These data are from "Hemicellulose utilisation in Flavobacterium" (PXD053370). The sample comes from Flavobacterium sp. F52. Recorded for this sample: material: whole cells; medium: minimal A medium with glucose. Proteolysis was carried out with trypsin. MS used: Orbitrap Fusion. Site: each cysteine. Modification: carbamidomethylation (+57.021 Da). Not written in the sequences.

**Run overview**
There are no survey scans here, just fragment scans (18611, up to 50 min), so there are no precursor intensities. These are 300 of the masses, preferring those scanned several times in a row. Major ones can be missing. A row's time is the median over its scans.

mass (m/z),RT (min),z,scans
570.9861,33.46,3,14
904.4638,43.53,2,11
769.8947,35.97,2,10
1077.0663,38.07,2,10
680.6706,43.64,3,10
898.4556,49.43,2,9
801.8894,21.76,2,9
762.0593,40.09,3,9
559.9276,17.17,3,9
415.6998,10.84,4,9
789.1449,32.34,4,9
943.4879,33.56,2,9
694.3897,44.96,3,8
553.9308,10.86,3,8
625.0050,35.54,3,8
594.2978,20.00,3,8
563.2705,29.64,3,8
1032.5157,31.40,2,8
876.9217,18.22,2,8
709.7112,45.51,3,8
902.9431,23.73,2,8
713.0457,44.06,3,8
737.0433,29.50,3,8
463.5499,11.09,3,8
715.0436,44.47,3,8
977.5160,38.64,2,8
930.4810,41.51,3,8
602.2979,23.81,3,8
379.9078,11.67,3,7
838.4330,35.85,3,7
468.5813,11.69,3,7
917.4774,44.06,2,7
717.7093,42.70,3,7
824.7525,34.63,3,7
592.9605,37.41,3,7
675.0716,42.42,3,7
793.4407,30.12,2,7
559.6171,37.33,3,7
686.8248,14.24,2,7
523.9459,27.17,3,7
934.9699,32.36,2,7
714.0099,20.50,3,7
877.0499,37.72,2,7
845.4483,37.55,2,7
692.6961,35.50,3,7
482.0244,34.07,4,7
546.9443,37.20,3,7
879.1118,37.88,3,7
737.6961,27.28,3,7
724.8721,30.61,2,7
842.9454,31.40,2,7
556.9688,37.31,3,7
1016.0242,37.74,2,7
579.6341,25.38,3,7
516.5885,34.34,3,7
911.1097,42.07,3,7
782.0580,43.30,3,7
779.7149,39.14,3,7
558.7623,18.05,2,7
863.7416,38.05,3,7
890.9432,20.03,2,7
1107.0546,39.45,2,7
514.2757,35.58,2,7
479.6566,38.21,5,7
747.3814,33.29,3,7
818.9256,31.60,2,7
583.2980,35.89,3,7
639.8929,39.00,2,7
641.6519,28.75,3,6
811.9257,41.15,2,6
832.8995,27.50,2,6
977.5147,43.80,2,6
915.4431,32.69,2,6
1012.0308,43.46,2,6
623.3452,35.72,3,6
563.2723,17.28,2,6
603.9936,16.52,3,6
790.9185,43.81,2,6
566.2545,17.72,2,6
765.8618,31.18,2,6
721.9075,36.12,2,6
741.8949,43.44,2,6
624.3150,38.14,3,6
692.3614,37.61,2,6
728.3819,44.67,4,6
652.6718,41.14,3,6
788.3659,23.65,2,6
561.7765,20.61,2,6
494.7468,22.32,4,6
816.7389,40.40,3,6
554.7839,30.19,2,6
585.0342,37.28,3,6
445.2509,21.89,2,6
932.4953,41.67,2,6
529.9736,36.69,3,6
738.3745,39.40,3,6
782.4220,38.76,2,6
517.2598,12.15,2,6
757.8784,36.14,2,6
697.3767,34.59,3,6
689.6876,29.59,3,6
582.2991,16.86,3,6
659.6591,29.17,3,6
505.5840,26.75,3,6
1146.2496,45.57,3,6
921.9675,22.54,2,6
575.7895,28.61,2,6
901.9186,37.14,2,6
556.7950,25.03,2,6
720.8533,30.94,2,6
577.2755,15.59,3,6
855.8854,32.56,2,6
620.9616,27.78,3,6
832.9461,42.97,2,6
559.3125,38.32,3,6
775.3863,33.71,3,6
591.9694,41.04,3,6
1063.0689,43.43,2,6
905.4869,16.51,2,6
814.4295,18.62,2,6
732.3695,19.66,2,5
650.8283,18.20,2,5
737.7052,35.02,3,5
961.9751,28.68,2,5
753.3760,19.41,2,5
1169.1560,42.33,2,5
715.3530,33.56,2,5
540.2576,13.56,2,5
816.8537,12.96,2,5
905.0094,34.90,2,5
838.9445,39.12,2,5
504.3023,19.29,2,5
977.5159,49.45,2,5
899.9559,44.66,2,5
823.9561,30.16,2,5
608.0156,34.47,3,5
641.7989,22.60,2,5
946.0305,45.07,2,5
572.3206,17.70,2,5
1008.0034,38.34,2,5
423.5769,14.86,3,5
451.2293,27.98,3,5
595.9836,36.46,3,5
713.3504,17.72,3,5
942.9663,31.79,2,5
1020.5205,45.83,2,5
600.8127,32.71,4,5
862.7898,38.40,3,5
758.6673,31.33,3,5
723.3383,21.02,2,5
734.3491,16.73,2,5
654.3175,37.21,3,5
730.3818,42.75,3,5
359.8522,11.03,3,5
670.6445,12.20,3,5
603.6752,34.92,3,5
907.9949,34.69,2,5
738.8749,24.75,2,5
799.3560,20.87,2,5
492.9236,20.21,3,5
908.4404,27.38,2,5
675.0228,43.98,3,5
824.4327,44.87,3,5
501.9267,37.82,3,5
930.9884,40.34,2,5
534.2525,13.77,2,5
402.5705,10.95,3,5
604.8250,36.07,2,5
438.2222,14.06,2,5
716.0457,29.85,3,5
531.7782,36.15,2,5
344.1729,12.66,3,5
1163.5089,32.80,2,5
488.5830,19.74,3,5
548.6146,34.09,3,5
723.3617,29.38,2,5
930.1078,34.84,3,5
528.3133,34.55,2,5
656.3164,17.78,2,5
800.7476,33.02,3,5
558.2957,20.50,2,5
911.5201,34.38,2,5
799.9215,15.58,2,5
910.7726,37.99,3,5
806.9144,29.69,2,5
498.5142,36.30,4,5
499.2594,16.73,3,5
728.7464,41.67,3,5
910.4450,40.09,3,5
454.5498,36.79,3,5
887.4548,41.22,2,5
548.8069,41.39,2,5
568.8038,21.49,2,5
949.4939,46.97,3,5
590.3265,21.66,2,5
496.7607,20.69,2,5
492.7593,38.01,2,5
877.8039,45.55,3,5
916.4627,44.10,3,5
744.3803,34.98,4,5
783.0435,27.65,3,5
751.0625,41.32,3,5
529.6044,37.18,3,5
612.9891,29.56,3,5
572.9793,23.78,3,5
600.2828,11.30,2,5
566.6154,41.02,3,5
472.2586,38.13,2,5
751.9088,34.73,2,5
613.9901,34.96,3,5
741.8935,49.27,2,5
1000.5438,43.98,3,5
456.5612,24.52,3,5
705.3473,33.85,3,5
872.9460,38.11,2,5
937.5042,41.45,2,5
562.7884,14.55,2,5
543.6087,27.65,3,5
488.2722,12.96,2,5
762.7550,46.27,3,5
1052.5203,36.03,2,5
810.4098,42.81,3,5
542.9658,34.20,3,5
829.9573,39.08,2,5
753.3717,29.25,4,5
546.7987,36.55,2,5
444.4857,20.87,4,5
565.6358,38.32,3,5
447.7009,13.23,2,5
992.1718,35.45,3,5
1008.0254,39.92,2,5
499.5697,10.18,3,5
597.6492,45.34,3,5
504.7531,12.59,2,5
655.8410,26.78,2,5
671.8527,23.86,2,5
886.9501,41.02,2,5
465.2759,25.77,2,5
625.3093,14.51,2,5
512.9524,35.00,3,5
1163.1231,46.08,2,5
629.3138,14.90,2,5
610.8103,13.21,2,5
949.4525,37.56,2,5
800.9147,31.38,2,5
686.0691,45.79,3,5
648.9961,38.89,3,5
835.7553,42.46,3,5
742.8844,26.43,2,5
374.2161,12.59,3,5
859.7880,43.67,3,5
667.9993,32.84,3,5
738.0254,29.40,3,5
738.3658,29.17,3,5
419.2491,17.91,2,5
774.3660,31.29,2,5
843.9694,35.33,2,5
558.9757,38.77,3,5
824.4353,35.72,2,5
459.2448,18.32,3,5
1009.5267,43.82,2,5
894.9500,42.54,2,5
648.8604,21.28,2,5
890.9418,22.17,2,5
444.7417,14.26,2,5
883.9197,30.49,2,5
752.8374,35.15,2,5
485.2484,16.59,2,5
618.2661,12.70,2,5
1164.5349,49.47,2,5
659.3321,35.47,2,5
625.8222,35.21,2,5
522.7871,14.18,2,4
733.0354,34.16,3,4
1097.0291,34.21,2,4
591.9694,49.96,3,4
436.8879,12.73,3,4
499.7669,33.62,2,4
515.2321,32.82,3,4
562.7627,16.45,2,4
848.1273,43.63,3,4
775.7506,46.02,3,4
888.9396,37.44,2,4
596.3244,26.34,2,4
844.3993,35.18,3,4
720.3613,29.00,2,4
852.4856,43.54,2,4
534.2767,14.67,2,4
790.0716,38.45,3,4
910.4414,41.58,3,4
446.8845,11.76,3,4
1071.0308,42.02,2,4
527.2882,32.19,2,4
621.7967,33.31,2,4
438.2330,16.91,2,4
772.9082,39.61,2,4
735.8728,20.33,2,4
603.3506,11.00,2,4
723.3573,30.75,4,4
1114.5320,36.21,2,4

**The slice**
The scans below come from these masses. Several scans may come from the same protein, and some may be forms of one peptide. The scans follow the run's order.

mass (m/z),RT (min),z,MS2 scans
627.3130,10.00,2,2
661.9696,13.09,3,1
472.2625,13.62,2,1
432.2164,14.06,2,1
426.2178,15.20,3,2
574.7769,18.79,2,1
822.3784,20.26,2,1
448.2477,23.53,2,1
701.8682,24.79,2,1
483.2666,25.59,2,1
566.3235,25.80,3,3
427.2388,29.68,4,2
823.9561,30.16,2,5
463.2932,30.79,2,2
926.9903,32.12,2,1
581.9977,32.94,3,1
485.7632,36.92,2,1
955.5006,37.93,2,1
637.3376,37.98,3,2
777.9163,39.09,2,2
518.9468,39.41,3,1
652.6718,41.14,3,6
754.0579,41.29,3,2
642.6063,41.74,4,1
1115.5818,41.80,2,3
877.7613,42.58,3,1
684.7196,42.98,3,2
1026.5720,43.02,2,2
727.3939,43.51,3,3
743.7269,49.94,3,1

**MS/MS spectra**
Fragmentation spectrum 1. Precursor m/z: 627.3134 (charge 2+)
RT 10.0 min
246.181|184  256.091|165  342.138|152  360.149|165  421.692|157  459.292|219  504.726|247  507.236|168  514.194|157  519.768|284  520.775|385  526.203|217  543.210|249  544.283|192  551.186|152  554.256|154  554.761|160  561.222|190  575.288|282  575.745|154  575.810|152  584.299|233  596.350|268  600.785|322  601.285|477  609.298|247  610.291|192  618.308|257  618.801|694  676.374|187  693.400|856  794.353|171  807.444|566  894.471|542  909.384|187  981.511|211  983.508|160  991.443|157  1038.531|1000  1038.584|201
Peaks accounted for:
ion	m/z
y2+	246.181
y4+	459.292
y5+	596.350
y6+	693.400
y7+	807.444
y8+	894.471
y9+	981.511
y10+	1038.531
y10++	519.768
b4+	360.149
b6+	561.222
b9+	909.384
b10++	504.726
b11++	554.256
y6-NH3+	676.374
y11-NH3++	575.288
b3-NH3+	256.091
b4-H2O+	342.138
b6-H2O+	543.210
p-H2O++	618.308
p-NH3++	618.801
b11++ isotope	554.761
Plausible peptides:
* SQGSSNPHNVVK, probability 99%
Protein: Small ribosomal subunit protein uS5 (rpsE, A0A1G5J8Z3, Flavobacterium anhuiense)

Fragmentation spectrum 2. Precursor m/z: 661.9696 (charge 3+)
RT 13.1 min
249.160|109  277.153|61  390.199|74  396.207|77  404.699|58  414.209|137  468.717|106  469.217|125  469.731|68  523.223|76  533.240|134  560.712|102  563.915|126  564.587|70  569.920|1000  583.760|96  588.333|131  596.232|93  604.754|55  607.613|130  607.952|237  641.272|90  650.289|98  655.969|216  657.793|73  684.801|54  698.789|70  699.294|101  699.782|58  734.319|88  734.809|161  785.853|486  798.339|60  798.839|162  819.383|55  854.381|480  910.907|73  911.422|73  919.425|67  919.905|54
Peaks accounted for:
ion	m/z
y5+	588.333
y8+	919.425
y11++	657.793
y14++	785.853
y15++	854.381
y15+++	569.920
y16++	910.907
y16+++	607.613
b2+	277.153
b3+	414.209
b8++	468.717
b9++	533.240
b10++	583.760
b11++	641.272
b12++	698.789
b13++	734.319
b14++	798.339
y12-NH3++	684.801
b3-H2O+	396.207
a2+	249.160
p-H2O+++	655.969
b8++ isotope	469.217
y16+++ isotope	607.952
b12++ isotope	699.294
Plausible peptides:
* YLHGQAHEETDDAQIEK, probability 99%
Protein: Secretion protein HlyD family protein (NU08_0180, A0A444W4P5, Flavobacterium anhuiense)

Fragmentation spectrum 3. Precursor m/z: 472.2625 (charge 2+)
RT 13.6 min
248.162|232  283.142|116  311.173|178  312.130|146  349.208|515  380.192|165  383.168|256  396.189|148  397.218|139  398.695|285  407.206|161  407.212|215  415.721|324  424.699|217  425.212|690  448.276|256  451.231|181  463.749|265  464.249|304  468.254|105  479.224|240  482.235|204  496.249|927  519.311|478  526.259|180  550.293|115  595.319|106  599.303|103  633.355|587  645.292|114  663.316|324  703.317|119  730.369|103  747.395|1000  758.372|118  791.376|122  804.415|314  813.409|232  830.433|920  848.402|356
Peaks accounted for:
ion	m/z
y2+	248.162
y3+	349.208
y4+	448.276
y5+	519.311
y6+	633.355
y7+	747.395
y8+	804.415
b3+	311.173
b4+	425.212
b5+	496.249
b6+	595.319
y7-NH3+	730.369
b4-H2O+	407.206
b5-NH3+	479.224
a4+	397.218
a5+	468.254
p-NH3++	463.749
p-NH3++ isotope	464.249
Plausible peptides:
* (+26)-LGNNAVTTK, probability 55%

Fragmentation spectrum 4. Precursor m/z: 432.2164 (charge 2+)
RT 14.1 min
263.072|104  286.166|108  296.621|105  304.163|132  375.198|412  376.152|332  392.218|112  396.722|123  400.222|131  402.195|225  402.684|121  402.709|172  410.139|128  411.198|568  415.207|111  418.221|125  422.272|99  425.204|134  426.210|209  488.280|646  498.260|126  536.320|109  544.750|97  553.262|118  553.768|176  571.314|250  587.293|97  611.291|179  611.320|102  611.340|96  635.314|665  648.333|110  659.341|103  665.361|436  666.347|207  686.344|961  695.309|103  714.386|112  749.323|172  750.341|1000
Peaks accounted for:
ion	m/z
y2+	304.163
y3+	375.198
y4+	488.280
y5+	635.314
y6+	750.341
b3+	376.152
y5-CH4SO+	571.314
y6-CH4SO+	686.344
Plausible peptides:
* IDM(ox)IAER, probability 99%
Protein: DNA protection during starvation protein (dps, A0AAC9GJ53, Flavobacterium anhuiense)

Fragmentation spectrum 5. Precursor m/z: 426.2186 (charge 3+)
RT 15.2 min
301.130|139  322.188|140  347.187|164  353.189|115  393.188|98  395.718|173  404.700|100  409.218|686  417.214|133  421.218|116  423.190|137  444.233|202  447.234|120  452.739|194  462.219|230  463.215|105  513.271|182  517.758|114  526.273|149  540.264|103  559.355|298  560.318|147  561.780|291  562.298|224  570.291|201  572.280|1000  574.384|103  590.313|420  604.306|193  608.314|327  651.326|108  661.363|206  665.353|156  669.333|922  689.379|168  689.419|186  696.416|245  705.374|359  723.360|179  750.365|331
Peaks accounted for:
ion	m/z
y2+	322.188
y3+	409.218
y4+	572.280
y5+	669.333
b5+	608.314
b6+	705.374
b6++	353.189
y5-H2O+	651.326
b5-H2O+	590.313
Plausible peptides:
* KHVQDPYSFR, probability 90%
Protein: Histidine ammonia-lyase (hutH, A0AAC9CWC5, Flavobacterium anhuiense)

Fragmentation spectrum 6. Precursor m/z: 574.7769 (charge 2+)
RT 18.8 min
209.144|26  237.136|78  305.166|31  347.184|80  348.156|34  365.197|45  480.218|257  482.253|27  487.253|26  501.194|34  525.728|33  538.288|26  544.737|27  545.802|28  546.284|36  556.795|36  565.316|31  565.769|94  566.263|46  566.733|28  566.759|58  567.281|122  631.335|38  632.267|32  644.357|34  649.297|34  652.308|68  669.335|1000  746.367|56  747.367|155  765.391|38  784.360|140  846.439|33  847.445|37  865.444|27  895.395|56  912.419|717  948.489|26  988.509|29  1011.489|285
Peaks accounted for:
ion	m/z
y5+	669.335
y6+	784.360
y7+	912.419
y8+	1011.489
b2+	237.136
b3+	365.197
b4+	480.218
y5-NH3+	652.308
y7-NH3+	895.395
b3-H2O+	347.184
p-H2O++	565.769
p-NH3++	566.263
int(PYS)	348.156
Plausible peptides:
* HVQDPYSFR, probability 99%
Protein: Histidine ammonia-lyase (hutH, A0AAC9CWC5, Flavobacterium anhuiense)

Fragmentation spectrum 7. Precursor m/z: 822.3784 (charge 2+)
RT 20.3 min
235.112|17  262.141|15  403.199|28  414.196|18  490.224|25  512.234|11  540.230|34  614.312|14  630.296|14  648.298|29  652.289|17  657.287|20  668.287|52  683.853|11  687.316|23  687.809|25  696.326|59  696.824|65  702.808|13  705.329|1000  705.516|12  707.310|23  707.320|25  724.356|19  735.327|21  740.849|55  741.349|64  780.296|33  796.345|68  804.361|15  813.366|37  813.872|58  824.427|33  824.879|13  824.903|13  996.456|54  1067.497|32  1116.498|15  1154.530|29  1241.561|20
Peaks accounted for:
ion	m/z
y2+	262.141
y4+	540.230
y5+	668.287
y6+	796.345
y8+	996.456
y9+	1067.497
y10+	1154.530
y11+	1241.561
y13++	705.329
y14++	740.849
b2+	235.112
b4+	403.199
b5+	490.224
b7+	648.298
b8+	735.327
y13-H2O++	696.326
y13-NH3++	696.824
p-H2O++	813.366
p-NH3++	813.872
int(PASSA)	414.196
y14++ isotope	741.349
Plausible peptides:
* YAPASSASIQQDYDK, probability 99%
Protein: Oxygen tolerance (SAMN02927916_1147, A0ABY0LDE5, Flavobacterium anhuiense)

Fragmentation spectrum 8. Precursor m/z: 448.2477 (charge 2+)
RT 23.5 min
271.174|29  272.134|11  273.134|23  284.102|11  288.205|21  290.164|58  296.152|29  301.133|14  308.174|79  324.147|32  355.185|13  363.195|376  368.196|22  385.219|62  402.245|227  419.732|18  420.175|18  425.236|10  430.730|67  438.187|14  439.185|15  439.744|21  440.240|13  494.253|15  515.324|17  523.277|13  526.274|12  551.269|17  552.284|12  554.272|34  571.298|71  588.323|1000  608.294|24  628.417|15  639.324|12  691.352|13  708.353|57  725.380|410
Peaks accounted for:
ion	m/z
y2+	288.205
y3+	402.245
y4+	588.323
y5+	725.380
y5++	363.195
y6++	419.732
b3+	308.174
b4+	494.253
b5+	608.294
y2-NH3+	271.174
y3-NH3+	385.219
y4-NH3+	571.298
y5-NH3+	708.353
b3-H2O+	290.164
int(HW-CO)	296.152
int(HW)	324.147
int(HWN)	438.187
int(IHWN)	551.269
Plausible peptides:
* GIHWNIR, probability 90%
* GLHWNIR, probability 5%
Protein: DNA protection during starvation protein (dps, A0AAC9GJ53, Flavobacterium anhuiense)

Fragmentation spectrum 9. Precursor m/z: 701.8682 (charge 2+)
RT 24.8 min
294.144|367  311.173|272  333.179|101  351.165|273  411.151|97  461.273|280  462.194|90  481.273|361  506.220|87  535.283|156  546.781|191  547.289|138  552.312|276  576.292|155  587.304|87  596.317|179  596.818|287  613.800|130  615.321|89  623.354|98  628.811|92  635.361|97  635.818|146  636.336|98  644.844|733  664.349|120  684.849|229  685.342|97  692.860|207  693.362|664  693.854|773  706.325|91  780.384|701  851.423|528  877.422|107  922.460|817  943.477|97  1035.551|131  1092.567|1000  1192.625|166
Peaks accounted for:
ion	m/z
y3+	333.179
y4+	461.273
y5+	576.292
y7+	780.384
y8+	851.423
y9+	922.460
y10+	1035.551
y11+	1092.567
y11++	546.781
y12++	596.317
y13++	644.844
b3+	311.173
b5+	481.273
b6+	552.312
b7+	623.354
b13++	628.811
y13-NH3++	636.336
b3-NH3+	294.144
b4-NH3+	351.165
b6-NH3+	535.283
p-H2O++	692.860
p-NH3++	693.362
int(FDKD)	506.220
Plausible peptides:
* NPVGLAAGFDKDAK, probability 99%
Protein: Dihydroorotate dehydrogenase (quinone) (pyrD, A0AAC9CXP4, Flavobacterium anhuiense)

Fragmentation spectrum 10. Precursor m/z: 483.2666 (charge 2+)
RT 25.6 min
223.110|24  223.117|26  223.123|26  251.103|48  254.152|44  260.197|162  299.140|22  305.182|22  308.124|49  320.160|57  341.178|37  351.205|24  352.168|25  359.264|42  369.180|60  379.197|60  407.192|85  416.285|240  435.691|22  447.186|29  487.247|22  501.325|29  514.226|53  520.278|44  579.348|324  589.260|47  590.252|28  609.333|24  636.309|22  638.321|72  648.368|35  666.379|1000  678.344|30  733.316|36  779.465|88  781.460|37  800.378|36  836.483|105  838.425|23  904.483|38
Peaks accounted for:
ion	m/z
y2+	260.197
y3+	359.264
y4+	416.285
y5+	579.348
y6+	666.379
y7+	779.465
y8+	836.483
y6-H2O+	648.368
b4-H2O+	369.180
b6-H2O+	589.260
int(SY)	251.103
int(SYG)	308.124
int(YGV)	320.160
int(SYGV)	407.192
Plausible peptides:
* EGISYGVIK, probability 99%

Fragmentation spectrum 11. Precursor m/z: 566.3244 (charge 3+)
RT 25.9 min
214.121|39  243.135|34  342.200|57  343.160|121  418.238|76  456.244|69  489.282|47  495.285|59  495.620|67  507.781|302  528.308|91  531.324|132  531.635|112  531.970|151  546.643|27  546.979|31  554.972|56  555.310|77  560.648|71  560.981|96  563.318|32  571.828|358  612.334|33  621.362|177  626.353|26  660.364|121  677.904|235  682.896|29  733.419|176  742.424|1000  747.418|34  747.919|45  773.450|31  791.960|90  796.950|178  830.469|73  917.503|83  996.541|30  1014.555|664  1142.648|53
Peaks accounted for:
ion	m/z
y3+	418.238
y4+	531.324
y5+	660.364
y6+	773.450
y7+	830.469
y8+	917.503
y9+	1014.555
y9++	507.781
y10+	1142.648
y10++	571.828
y11++	621.362
y12++	677.904
y13++	742.424
y13+++	495.285
y14++	791.960
y14+++	528.308
b3+	343.160
b4+	456.244
b5+	555.310
y9-H2O+	996.541
y10-NH3++	563.318
y13-H2O++	733.419
p-NH3+++	560.648
int(EL)	243.135
int(VEL)	342.200
y13+++ isotope	495.620
p-NH3+++ isotope	560.981
Plausible peptides:
* NVELVKPSGLELKDR, probability 99%
Protein: Small ribosomal subunit protein uS5 (rpsE, A0A1G5J8Z3, Flavobacterium anhuiense)

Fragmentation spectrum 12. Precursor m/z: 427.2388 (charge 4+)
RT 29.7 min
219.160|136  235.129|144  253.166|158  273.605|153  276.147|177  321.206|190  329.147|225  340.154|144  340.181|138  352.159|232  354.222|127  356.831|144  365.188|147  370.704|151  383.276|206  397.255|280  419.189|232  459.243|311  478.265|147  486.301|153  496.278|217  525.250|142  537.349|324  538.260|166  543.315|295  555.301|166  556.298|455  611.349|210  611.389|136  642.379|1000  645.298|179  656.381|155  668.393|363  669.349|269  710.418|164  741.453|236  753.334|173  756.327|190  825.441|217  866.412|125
Peaks accounted for:
ion	m/z
y3+	397.255
y5+	611.349
y6+	710.418
y7+	825.441
b3+	383.276
b5+	537.349
b6+	668.393
int(NVD)	329.147
int(DVH)	352.159
Plausible peptides:
* LLRPGMNVDVDVHLK, probability 99%
Protein: Secretion protein HlyD family protein (NU08_0180, A0A444W4P5, Flavobacterium anhuiense)

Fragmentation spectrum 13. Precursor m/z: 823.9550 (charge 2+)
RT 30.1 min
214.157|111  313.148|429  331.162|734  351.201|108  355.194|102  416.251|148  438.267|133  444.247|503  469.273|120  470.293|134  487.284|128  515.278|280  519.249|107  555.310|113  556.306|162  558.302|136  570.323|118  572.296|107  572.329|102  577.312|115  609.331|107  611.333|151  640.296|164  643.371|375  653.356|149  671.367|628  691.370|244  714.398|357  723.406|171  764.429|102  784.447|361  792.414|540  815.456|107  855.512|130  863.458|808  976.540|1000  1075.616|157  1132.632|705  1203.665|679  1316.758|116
Peaks accounted for:
ion	m/z
y6+	691.370
y7+	792.414
y8+	863.458
y9+	976.540
y10+	1075.616
y11+	1132.632
y12+	1203.665
y13+	1316.758
b3+	331.162
b4+	444.247
b5+	515.278
b6+	572.296
b7+	671.367
b8+	784.447
y11-NH3++	558.302
y14-NH3++	714.398
y15-H2O++	764.429
b3-H2O+	313.148
b7-H2O+	653.356
a4+	416.251
a5+	487.284
p-NH3++	815.456
Plausible peptides:
* TTQIAGVIATNTTISR, probability 80%
* DSKIAGVIATNTTISR, probability 15%
Protein: Dihydroorotate dehydrogenase (quinone) (pyrD, A0AAC9CXP4, Flavobacterium anhuiense), if the peptide is right

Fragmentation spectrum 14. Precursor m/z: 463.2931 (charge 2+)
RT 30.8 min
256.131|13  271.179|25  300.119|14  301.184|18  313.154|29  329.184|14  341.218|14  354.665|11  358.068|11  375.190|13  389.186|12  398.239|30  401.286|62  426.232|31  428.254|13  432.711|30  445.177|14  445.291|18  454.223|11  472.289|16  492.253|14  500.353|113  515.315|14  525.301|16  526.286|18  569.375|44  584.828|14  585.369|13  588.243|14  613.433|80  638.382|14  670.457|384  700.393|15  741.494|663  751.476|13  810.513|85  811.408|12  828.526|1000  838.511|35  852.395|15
Peaks accounted for:
ion	m/z
y3+	401.286
y4+	500.353
y5+	613.433
y6+	670.457
y7+	741.494
y8+	828.526
b3+	256.131
b4+	313.154
b5+	426.232
b6+	525.301
b7+	638.382
b8+	751.476
y2-NH3+	271.179
y8-H2O+	810.513
a5+	398.239
int(AGLV)	341.218
Plausible peptides:
* PSAGLVILR, probability 90%
Protein: Aminopeptidase N-like protein (NU08_2009, A0A444VZW4, Flavobacterium anhuiense)

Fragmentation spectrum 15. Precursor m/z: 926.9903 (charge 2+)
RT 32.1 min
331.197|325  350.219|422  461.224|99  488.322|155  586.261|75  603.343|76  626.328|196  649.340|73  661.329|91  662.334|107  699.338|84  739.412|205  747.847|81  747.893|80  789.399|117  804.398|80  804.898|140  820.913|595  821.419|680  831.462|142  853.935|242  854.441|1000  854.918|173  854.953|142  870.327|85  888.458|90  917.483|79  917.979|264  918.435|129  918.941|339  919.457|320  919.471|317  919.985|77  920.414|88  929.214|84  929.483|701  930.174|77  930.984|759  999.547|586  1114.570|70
Peaks accounted for:
ion	m/z
y4+	488.322
y5+	603.343
y7+	831.462
y9+	999.547
y10+	1114.570
y14++	820.913
b3+	350.219
b5+	626.328
b6+	739.412
b7+	854.441
b14++	804.398
b15++	853.935
p-H2O++	917.979
b14++ isotope	804.898
y14++ isotope	821.419
Plausible peptides:
* VIHFEIDPAEVDKNVK, probability 99%

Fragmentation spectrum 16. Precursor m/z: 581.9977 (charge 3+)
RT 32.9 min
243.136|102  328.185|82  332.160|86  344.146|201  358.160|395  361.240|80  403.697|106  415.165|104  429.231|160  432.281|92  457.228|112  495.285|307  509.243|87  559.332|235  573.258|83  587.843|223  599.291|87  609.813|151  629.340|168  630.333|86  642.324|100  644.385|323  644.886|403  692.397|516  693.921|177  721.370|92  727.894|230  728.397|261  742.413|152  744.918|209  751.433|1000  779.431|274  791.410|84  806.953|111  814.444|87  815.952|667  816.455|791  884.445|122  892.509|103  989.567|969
Peaks accounted for:
ion	m/z
y3+	361.240
y4+	432.281
y6+	692.397
y7+	779.431
y8+	892.509
y9+	989.567
y9++	495.285
y10++	559.332
y11++	587.843
y12++	644.385
y13++	693.921
b3+	358.160
b4+	457.228
y15-NH3++	814.444
a4+	429.231
int(PYA)	332.160
y12++ isotope	644.886
Plausible peptides:
* VEEVIGKPLSPYAITK, probability 99%

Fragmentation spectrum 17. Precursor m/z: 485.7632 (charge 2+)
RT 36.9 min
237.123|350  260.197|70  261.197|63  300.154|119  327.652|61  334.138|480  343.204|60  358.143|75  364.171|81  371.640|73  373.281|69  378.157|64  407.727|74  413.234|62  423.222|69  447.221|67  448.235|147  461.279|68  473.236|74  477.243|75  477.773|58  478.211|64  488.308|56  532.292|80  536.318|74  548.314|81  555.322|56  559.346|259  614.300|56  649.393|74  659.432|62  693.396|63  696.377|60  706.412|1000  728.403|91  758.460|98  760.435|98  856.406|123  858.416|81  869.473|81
Peaks accounted for:
ion	m/z
y2+	260.197
y3+	373.281
y4+	488.308
y5+	559.346
y6+	706.412
y7+	869.473
a2+	237.123
int(ADI)	300.154
int(FAD)	334.138
int(FADI)	447.221
Plausible peptides:
* TYFADILK, probability 99%
Protein: Foldase protein PrsA 3 (prsA3, A0AAC9CXQ1, Flavobacterium anhuiense)

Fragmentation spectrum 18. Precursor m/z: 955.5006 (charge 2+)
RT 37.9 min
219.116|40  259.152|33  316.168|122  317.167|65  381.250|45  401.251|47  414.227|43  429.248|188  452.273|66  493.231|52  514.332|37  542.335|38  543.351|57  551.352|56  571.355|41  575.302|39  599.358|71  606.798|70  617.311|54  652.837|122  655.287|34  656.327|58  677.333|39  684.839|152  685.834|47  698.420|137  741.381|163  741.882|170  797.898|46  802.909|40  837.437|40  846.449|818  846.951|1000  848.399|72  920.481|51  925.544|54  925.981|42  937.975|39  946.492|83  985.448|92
Peaks accounted for:
ion	m/z
y5+	575.302
y8+	848.399
y9+	985.448
y9++	493.231
y12++	606.798
y13++	656.327
y14++	684.839
y15++	741.381
y17++	846.449
b2+	219.116
b3+	316.168
b4+	429.248
b5+	542.335
b6+	599.358
b7+	698.420
b10+	925.544
y17-H2O++	837.437
a4+	401.251
a6+	571.355
p-H2O++	946.492
int(PIIG)	381.250
y15++ isotope	741.882
y17++ isotope	846.951
Plausible peptides:
* AFPIIGVGGIHSADDAIEK, probability 99%
Protein: Dihydroorotate dehydrogenase (quinone) (pyrD, A0AAC9CXP4, Flavobacterium anhuiense)

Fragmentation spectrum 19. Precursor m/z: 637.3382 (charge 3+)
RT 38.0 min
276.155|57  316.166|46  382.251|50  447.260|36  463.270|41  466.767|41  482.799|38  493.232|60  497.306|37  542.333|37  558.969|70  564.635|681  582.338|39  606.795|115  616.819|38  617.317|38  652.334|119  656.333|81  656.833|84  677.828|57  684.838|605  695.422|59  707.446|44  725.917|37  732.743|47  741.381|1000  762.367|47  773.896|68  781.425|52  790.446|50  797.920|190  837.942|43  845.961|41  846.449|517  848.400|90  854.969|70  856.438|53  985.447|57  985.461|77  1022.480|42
Same neutral mass as scan 18, at another charge and at about the same time. Recurring here: scan 18's y8+, y9+, y9++, y12++, y13++, y14++, y15++ and y17++.
Peaks accounted for:
ion	m/z
y2+	276.155
y8+	848.400
y9+	985.461
y9++	493.232
y12++	606.795
y13++	656.333
y14++	684.838
y15++	741.381
y16++	797.920
y17++	846.449
y17+++	564.635
b3+	316.166
b5+	542.333
y17-NH3++	837.942
y13++ isotope	656.833
Plausible peptides:
* AFPIIGVGGIHSADDAIEK, probability 99%
Protein: Dihydroorotate dehydrogenase (quinone) (pyrD, A0AAC9CXP4, Flavobacterium anhuiense)

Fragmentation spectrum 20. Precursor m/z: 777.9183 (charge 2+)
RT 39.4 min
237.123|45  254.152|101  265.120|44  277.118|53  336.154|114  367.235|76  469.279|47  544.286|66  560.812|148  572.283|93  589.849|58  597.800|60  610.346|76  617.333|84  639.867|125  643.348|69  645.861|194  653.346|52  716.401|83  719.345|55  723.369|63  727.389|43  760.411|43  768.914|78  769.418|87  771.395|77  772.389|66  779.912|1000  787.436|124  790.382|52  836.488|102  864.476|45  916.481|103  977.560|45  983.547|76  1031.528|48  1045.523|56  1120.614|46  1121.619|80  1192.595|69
Peaks accounted for:
ion	m/z
y7+	836.488
y8+	983.547
y9+	1120.614
y9++	560.812
y10++	610.346
y11++	645.861
y12++	727.389
b2+	265.120
b3+	336.154
b5+	572.283
b6+	719.345
b7+	790.382
b9+	1031.528
b10++	597.800
b7-H2O+	772.389
a2+	237.123
a5+	544.286
p-H2O++	768.914
p-NH3++	769.418
Plausible peptides:
* TYAVHFALQYLTK, probability 99%

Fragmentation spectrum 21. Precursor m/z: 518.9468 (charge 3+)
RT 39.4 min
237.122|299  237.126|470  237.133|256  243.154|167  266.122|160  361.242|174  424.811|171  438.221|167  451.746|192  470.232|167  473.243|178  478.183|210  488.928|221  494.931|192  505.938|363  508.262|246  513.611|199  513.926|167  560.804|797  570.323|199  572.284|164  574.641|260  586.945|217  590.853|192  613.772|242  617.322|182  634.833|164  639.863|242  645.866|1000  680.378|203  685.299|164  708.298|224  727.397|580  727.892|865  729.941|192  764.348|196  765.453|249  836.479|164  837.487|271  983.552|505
Same neutral mass as scan 20, at another charge and at about the same time. The peaks in common include that scan's b5+, y7+, y8+, y9++, y11++ and y12++.
Peaks accounted for:
ion	m/z
y3+	361.242
y6+	765.453
y7+	836.479
y8+	983.552
y9++	560.804
y11++	645.866
y12++	727.397
b5+	572.284
a2+	237.122
y12++ isotope	727.892
Plausible peptides:
* TYAVHFALQYLTK, probability 99%

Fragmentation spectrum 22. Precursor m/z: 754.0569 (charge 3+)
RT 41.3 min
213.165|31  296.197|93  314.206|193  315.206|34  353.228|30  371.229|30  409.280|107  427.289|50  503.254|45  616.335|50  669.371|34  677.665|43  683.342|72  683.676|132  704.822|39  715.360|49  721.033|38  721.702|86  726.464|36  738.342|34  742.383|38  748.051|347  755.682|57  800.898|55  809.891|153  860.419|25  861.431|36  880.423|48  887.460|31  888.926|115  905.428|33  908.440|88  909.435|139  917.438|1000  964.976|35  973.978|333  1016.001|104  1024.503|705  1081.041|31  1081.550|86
Peaks accounted for:
ion	m/z
y4+	503.254
y5+	616.335
y11++	704.822
y13++	809.891
y14++	860.419
y15++	888.926
y16++	917.438
y17++	973.978
y18++	1024.503
y19++	1081.041
y19+++	721.033
b3+	314.206
b4+	427.289
y15-NH3++	880.423
y16-H2O++	908.440
y17-H2O++	964.976
b3-H2O+	296.197
b4-H2O+	409.280
p-H2O+++	748.051
Plausible peptides:
* VLTIGGTPLHTFEDYIQNNK, probability 98%
Protein: DNA protection during starvation protein (dps, A0AAC9GJ53, Flavobacterium anhuiense)

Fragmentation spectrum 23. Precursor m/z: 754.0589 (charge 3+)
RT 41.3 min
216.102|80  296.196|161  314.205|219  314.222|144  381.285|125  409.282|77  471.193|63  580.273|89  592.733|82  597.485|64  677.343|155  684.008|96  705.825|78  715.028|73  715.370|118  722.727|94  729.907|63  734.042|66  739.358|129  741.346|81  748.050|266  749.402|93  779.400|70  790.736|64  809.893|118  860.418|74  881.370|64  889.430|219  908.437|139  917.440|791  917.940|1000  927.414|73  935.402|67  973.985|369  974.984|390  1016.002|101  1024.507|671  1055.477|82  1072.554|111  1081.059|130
The same precursor as scan 22 and at about the same time. The peaks in common include that scan's b3+, y13++, y14++, y16++, y17++, y18++ and y19++.
Peaks accounted for:
ion	m/z
y6+	779.400
y13++	809.893
y14++	860.418
y16++	917.440
y17++	973.985
y18++	1024.507
y19++	1081.059
b3+	314.205
y16-H2O++	908.437
y18-NH3++	1016.002
y19-NH3++	1072.554
b3-H2O+	296.196
b4-H2O+	409.282
p-H2O+++	748.050
y16++ isotope	917.940
Plausible peptides:
* VLTIGGTPLHTFEDYIQNNK, probability 90%
Protein: DNA protection during starvation protein (dps, A0AAC9GJ53, Flavobacterium anhuiense)

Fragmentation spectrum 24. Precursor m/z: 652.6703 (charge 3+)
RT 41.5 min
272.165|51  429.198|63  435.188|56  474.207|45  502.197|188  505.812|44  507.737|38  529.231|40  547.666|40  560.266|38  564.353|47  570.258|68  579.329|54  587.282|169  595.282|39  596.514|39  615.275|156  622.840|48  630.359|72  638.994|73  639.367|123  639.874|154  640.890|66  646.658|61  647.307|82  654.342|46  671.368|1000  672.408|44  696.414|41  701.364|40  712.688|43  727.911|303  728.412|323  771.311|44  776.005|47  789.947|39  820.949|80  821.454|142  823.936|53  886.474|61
Peaks accounted for:
ion	m/z
y4+	564.353
y8++	505.812
y9++	579.329
y10++	622.840
y11++	671.368
y12++	727.911
y13++	820.949
b4+	502.197
b5+	615.275
b11++	647.307
y11-CH4SO++	639.367
a5+	587.282
p-H2O+++	646.658
y11-CH4SO++ isotope	639.874
y12++ isotope	728.412
y13++ isotope	821.454
Plausible peptides:
* GEEWLPSM(ox)PLHVLLYR, probability 99%

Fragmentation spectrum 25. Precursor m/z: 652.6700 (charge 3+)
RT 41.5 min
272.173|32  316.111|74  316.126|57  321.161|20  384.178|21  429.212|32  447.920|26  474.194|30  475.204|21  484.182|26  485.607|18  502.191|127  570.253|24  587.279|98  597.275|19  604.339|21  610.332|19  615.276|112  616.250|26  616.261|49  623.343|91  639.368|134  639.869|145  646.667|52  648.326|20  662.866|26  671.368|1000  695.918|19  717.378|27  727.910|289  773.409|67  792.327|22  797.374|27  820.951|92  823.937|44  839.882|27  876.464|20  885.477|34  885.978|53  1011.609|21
Same precursor as scan 24 and at about the same time. The peaks in common include that scan's b4+, b5+, y11++, y12++ and y13++.
Peaks accounted for:
ion	m/z
y11++	671.368
y12++	727.910
y13++	820.951
y14++	885.477
b3+	316.111
b4+	502.191
b5+	615.276
y11-CH4SO++	639.368
y14-H2O++	876.464
b4-H2O+	484.182
a4+	474.194
a5+	587.279
p-H2O+++	646.667
int(EW)	316.126
int(EWL)	429.212
y11-CH4SO++ isotope	639.869
y14++ isotope	885.978
Plausible peptides:
* GEEWLPSM(ox)PLHVLLYR, probability 90%

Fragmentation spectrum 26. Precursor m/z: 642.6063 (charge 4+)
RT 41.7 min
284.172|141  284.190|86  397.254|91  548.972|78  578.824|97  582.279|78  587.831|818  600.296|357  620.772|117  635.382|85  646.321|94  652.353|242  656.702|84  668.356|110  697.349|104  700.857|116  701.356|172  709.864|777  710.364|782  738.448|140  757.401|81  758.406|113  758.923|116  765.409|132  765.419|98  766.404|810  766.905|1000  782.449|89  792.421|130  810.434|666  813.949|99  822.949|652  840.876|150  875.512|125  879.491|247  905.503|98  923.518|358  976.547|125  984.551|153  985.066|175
Peaks accounted for:
ion	m/z
y2+	284.172
y3+	397.254
y6+	738.448
y7+	875.512
y8+	976.547
y10++	587.831
y11++	652.353
y12++	709.864
y13++	766.404
y14++	822.949
y14+++	548.972
y15++	879.491
y17++	984.551
y17+++	656.702
b6+	600.296
b7+	697.349
b8+	810.434
b9+	923.518
y10-H2O++	578.824
y12-H2O++	700.857
y12-NH3++	701.356
y13-H2O++	757.401
y14-H2O++	813.949
b6-H2O+	582.279
b8-H2O+	792.421
b9-H2O+	905.503
y12++ isotope	710.364
y13++ isotope	766.905
Plausible peptides:
* ALAQDTPLIILDEPTTHLDLLHK, probability 99%
Protein: Iron complex transport system ATP-binding protein (SAMN02927916_3869, A0ABY0M0T6, Flavobacterium anhuiense)

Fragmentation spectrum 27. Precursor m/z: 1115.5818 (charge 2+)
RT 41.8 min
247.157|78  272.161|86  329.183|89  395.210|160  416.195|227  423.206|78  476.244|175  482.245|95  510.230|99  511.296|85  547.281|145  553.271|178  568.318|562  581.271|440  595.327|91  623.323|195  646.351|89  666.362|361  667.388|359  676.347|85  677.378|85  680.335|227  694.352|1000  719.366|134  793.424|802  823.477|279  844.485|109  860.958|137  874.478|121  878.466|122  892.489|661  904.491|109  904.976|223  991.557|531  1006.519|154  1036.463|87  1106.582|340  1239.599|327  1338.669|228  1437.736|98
Peaks accounted for:
ion	m/z
y5+	511.296
y6+	568.318
y7+	667.388
y9+	823.477
y13+	1239.599
y14+	1338.669
y15+	1437.736
y15++	719.366
y18++	860.958
y19++	904.491
y21++	1006.519
b4+	423.206
b5+	510.230
b6+	581.271
b7+	694.352
b8+	793.424
b9+	892.489
b10+	991.557
b7-H2O+	676.347
b9-H2O+	874.478
a4+	395.210
a6+	553.271
a7+	666.362
p-H2O++	1106.582
int(SAI)	272.161
Plausible peptides:
* AFGFSAIVVVGDEN(deam)GVVGHGLGK, probability 90%
Protein: Small ribosomal subunit protein uS5 (rpsE, A0A1G5J8Z3, Flavobacterium anhuiense)

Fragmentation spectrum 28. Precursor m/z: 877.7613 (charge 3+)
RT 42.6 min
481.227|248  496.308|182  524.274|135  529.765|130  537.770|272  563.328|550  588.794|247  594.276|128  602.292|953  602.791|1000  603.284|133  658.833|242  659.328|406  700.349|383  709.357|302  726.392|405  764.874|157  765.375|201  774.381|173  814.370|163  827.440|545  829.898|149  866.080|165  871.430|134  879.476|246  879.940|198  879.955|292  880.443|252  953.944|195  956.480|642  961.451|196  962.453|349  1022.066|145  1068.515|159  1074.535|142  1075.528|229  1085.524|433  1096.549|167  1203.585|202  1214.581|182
Peaks accounted for:
ion	m/z
y8+	1085.524
b8+	961.451
b8++	481.227
b9+	1074.535
b9++	537.770
b10+	1203.585
b10++	602.292
b11++	658.833
b12++	709.357
b13-H2O++	764.874
b10++ isotope	602.791
b13-H2O++ isotope	765.375
Plausible peptides:
* TQLHGYNFLELTEQETYFEIR, probability 90%

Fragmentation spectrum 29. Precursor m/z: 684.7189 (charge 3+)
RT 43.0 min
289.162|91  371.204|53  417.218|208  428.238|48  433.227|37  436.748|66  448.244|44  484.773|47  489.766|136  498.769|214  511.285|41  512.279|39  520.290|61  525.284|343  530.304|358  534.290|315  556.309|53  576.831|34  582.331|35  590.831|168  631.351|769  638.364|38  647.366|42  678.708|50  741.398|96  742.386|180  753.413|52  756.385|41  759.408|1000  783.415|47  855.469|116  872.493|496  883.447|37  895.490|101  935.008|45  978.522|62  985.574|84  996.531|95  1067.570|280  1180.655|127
Peaks accounted for:
ion	m/z
y2+	289.162
y3+	417.218
y4+	530.304
y5+	631.351
y6+	759.408
y7+	872.493
y7++	436.748
y8+	985.574
b5+	556.309
b8+	895.490
b8++	448.244
b9+	996.531
b9++	498.769
b10+	1067.570
b10++	534.290
b11+	1180.655
b11++	590.831
b12++	647.366
y6-H2O+	741.398
y6-NH3+	742.386
y6-H2O++	371.204
y7-NH3+	855.469
y7-NH3++	428.238
y8-NH3++	484.773
y9-NH3++	520.290
b9-H2O+	978.522
b9-H2O++	489.766
b10-H2O++	525.284
b12-H2O++	638.364
b14-NH3++	753.413
p-H2O+++	678.708
Plausible peptides:
* ALQDKEPLTALLQTLQNR, probability 99%
Protein: Dihydroorotate dehydrogenase (quinone) (pyrD, A0AAC9CXP4, Flavobacterium anhuiense)

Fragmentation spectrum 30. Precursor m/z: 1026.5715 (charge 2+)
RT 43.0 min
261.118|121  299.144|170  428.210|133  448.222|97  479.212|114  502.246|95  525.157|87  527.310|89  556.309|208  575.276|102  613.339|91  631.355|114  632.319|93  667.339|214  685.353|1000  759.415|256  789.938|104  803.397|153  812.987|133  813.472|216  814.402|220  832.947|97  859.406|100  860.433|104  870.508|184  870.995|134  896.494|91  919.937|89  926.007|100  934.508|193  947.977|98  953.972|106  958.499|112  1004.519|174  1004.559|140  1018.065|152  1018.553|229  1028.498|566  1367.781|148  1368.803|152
The same neutral mass as scan 29, at another charge and at about the same time. Recurring here: scan 29's b5+, y5+ and y6+.
Peaks accounted for:
ion	m/z
y5+	631.355
y6+	759.415
y12+	1367.781
y14++	812.987
y16++	934.508
b4+	428.210
b5+	556.309
b6+	685.353
y5-H2O+	613.339
y16-NH3++	926.007
b6-H2O+	667.339
p-NH3++	1018.065
Plausible peptides:
* ALQDKEPLTALLQTLQNR, probability 90%
Protein: Dihydroorotate dehydrogenase (quinone) (pyrD, A0AAC9CXP4, Flavobacterium anhuiense)

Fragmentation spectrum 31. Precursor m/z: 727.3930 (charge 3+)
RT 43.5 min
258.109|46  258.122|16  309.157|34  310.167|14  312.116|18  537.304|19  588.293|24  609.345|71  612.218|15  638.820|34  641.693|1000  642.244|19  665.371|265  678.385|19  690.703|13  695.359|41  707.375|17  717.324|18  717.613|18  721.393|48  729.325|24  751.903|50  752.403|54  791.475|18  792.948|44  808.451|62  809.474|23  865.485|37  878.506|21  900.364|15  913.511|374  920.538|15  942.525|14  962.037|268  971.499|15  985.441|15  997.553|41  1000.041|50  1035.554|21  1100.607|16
Peaks accounted for:
ion	m/z
y10++	588.293
y11++	638.820
y12++	695.359
y13++	751.903
y14++	808.451
y16++	913.511
y17++	962.037
y17+++	641.693
y18++	997.553
y18+++	665.371
b3+	258.109
b7+	678.385
b8+	791.475
p-H2O+++	721.393
y13++ isotope	752.403
Plausible peptides:
* ADAPPLLLITGDRELEMLGR, probability 90%

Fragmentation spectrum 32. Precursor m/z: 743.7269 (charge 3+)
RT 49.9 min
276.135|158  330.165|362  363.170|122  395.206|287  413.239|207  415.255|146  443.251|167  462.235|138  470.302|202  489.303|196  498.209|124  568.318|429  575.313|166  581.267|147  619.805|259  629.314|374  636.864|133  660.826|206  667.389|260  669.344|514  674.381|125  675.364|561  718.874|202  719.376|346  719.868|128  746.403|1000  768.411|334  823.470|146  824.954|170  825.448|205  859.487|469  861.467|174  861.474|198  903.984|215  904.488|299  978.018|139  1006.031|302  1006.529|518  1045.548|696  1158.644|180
Relative to scan 27, this peptide measures about 0.99 Da lighter. Recurring here: scan 27's b6+, y6+, y7+ and y9+. Shifted by that mass, divided by the ion's charge: scan 27's y15++ to 718.874, y19++ to 903.984, y21++ to 1006.031.
Peaks accounted for:
ion	m/z
y6+	568.318
y7+	667.389
y9+	823.470
y13++	619.805
y14++	669.344
y15++	718.874
y16++	768.411
y17++	824.954
y19++	903.984
y21++	1006.031
b3+	276.135
b6+	581.267
y14-NH3++	660.826
y15++ isotope	719.376
y19++ isotope	904.488
y21++ isotope	1006.529
Plausible peptides:
* AFGFSAIVVVGDENGVVGHGLGK, probability 99%
Protein: Small ribosomal subunit protein uS5 (rpsE, A0A1G5J8Z3, Flavobacterium anhuiense)
Probable second peptide in the scan: SELIDAIAADAGITK/2 at m/z 744.40, with b3+ 330.165, b4+ 443.251, y5+ 489.303, b6+ 629.314, y7+ 675.364, y8+ 746.403, y9+ 859.487, y11+ 1045.548

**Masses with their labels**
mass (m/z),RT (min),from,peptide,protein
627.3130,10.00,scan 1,SQGSSNPHNVVK,rpsE
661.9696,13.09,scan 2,YLHGQAHEETDDAQIEK,Secretion protein HlyD family protein (A0A444W4P5)
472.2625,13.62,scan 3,(+26)-LGNNAVTTK (uncertain),-
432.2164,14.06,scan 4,IDM(ox)IAER,dps
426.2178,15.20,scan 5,KHVQDPYSFR,hutH
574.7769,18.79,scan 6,HVQDPYSFR,hutH
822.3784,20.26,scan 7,YAPASSASIQQDYDK,Oxygen tolerance (A0ABY0LDE5)
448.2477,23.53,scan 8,GIHWNIR,dps
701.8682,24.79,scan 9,NPVGLAAGFDKDAK,pyrD
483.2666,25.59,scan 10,EGISYGVIK,-
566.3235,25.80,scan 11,NVELVKPSGLELKDR,rpsE
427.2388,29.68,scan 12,LLRPGMNVDVDVHLK,Secretion protein HlyD family protein (A0A444W4P5)
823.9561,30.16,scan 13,TTQIAGVIATNTTISR (uncertain),"pyrD, if the peptide is right"
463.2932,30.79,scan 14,PSAGLVILR,Aminopeptidase N-like protein (A0A444VZW4)
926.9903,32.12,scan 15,VIHFEIDPAEVDKNVK,-
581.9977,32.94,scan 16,VEEVIGKPLSPYAITK,-
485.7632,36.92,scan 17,TYFADILK,prsA3
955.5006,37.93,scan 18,AFPIIGVGGIHSADDAIEK,pyrD
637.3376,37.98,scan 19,AFPIIGVGGIHSADDAIEK,pyrD
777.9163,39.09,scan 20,TYAVHFALQYLTK,-
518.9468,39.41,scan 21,TYAVHFALQYLTK,-
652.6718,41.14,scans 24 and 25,GEEWLPSM(ox)PLHVLLYR,-
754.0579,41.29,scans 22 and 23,VLTIGGTPLHTFEDYIQNNK,dps
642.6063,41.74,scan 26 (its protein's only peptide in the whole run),ALAQDTPLIILDEPTTHLDLLHK,Iron complex transport system ATP-binding protein (A0ABY0M0T6) (rests on one peptide)
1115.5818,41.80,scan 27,AFGFSAIVVVGDEN(deam)GVVGHGLGK,rpsE
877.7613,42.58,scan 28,TQLHGYNFLELTEQETYFEIR,-
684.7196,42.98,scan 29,ALQDKEPLTALLQTLQNR,pyrD
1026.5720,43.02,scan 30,ALQDKEPLTALLQTLQNR,pyrD
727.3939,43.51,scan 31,ADAPPLLLITGDRELEMLGR,-
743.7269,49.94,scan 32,AFGFSAIVVVGDENGVVGHGLGK,rpsE

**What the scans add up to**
- Scans 1, 11, 27 and 32: 3 peptides of Small ribosomal subunit protein uS5 (rpsE, A0A1G5J8Z3, Flavobacterium anhuiense). These scans cover residues 6-20, 36-58 and 133-144 of its 173 residues.
- Scans 2 and 12: 2 peptides of Secretion protein HlyD family protein (NU08_0180, A0A444W4P5, Flavobacterium anhuiense). These scans cover residues 29-45 and 345-359 of its 359 residues.
- Scans 4, 8, 22 and 23: 3 peptides of DNA protection during starvation protein (dps, A0AAC9GJ53, Flavobacterium anhuiense). These scans cover residues 36-42 and 64-90 of its 159 residues.
- Scans 5 and 6: 2 peptides of Histidine ammonia-lyase (hutH, A0AAC9CWC5, Flavobacterium anhuiense). These scans cover residues 274-283 of its 504 residues.
- Scans 9, 18, 19, 29 and 30: 3 peptides of Dihydroorotate dehydrogenase (quinone) (pyrD, A0AAC9CXP4, Flavobacterium anhuiense). These scans cover residues 61-74, 187-204 and 293-311 of its 344 residues. Scan 13 may belong here too.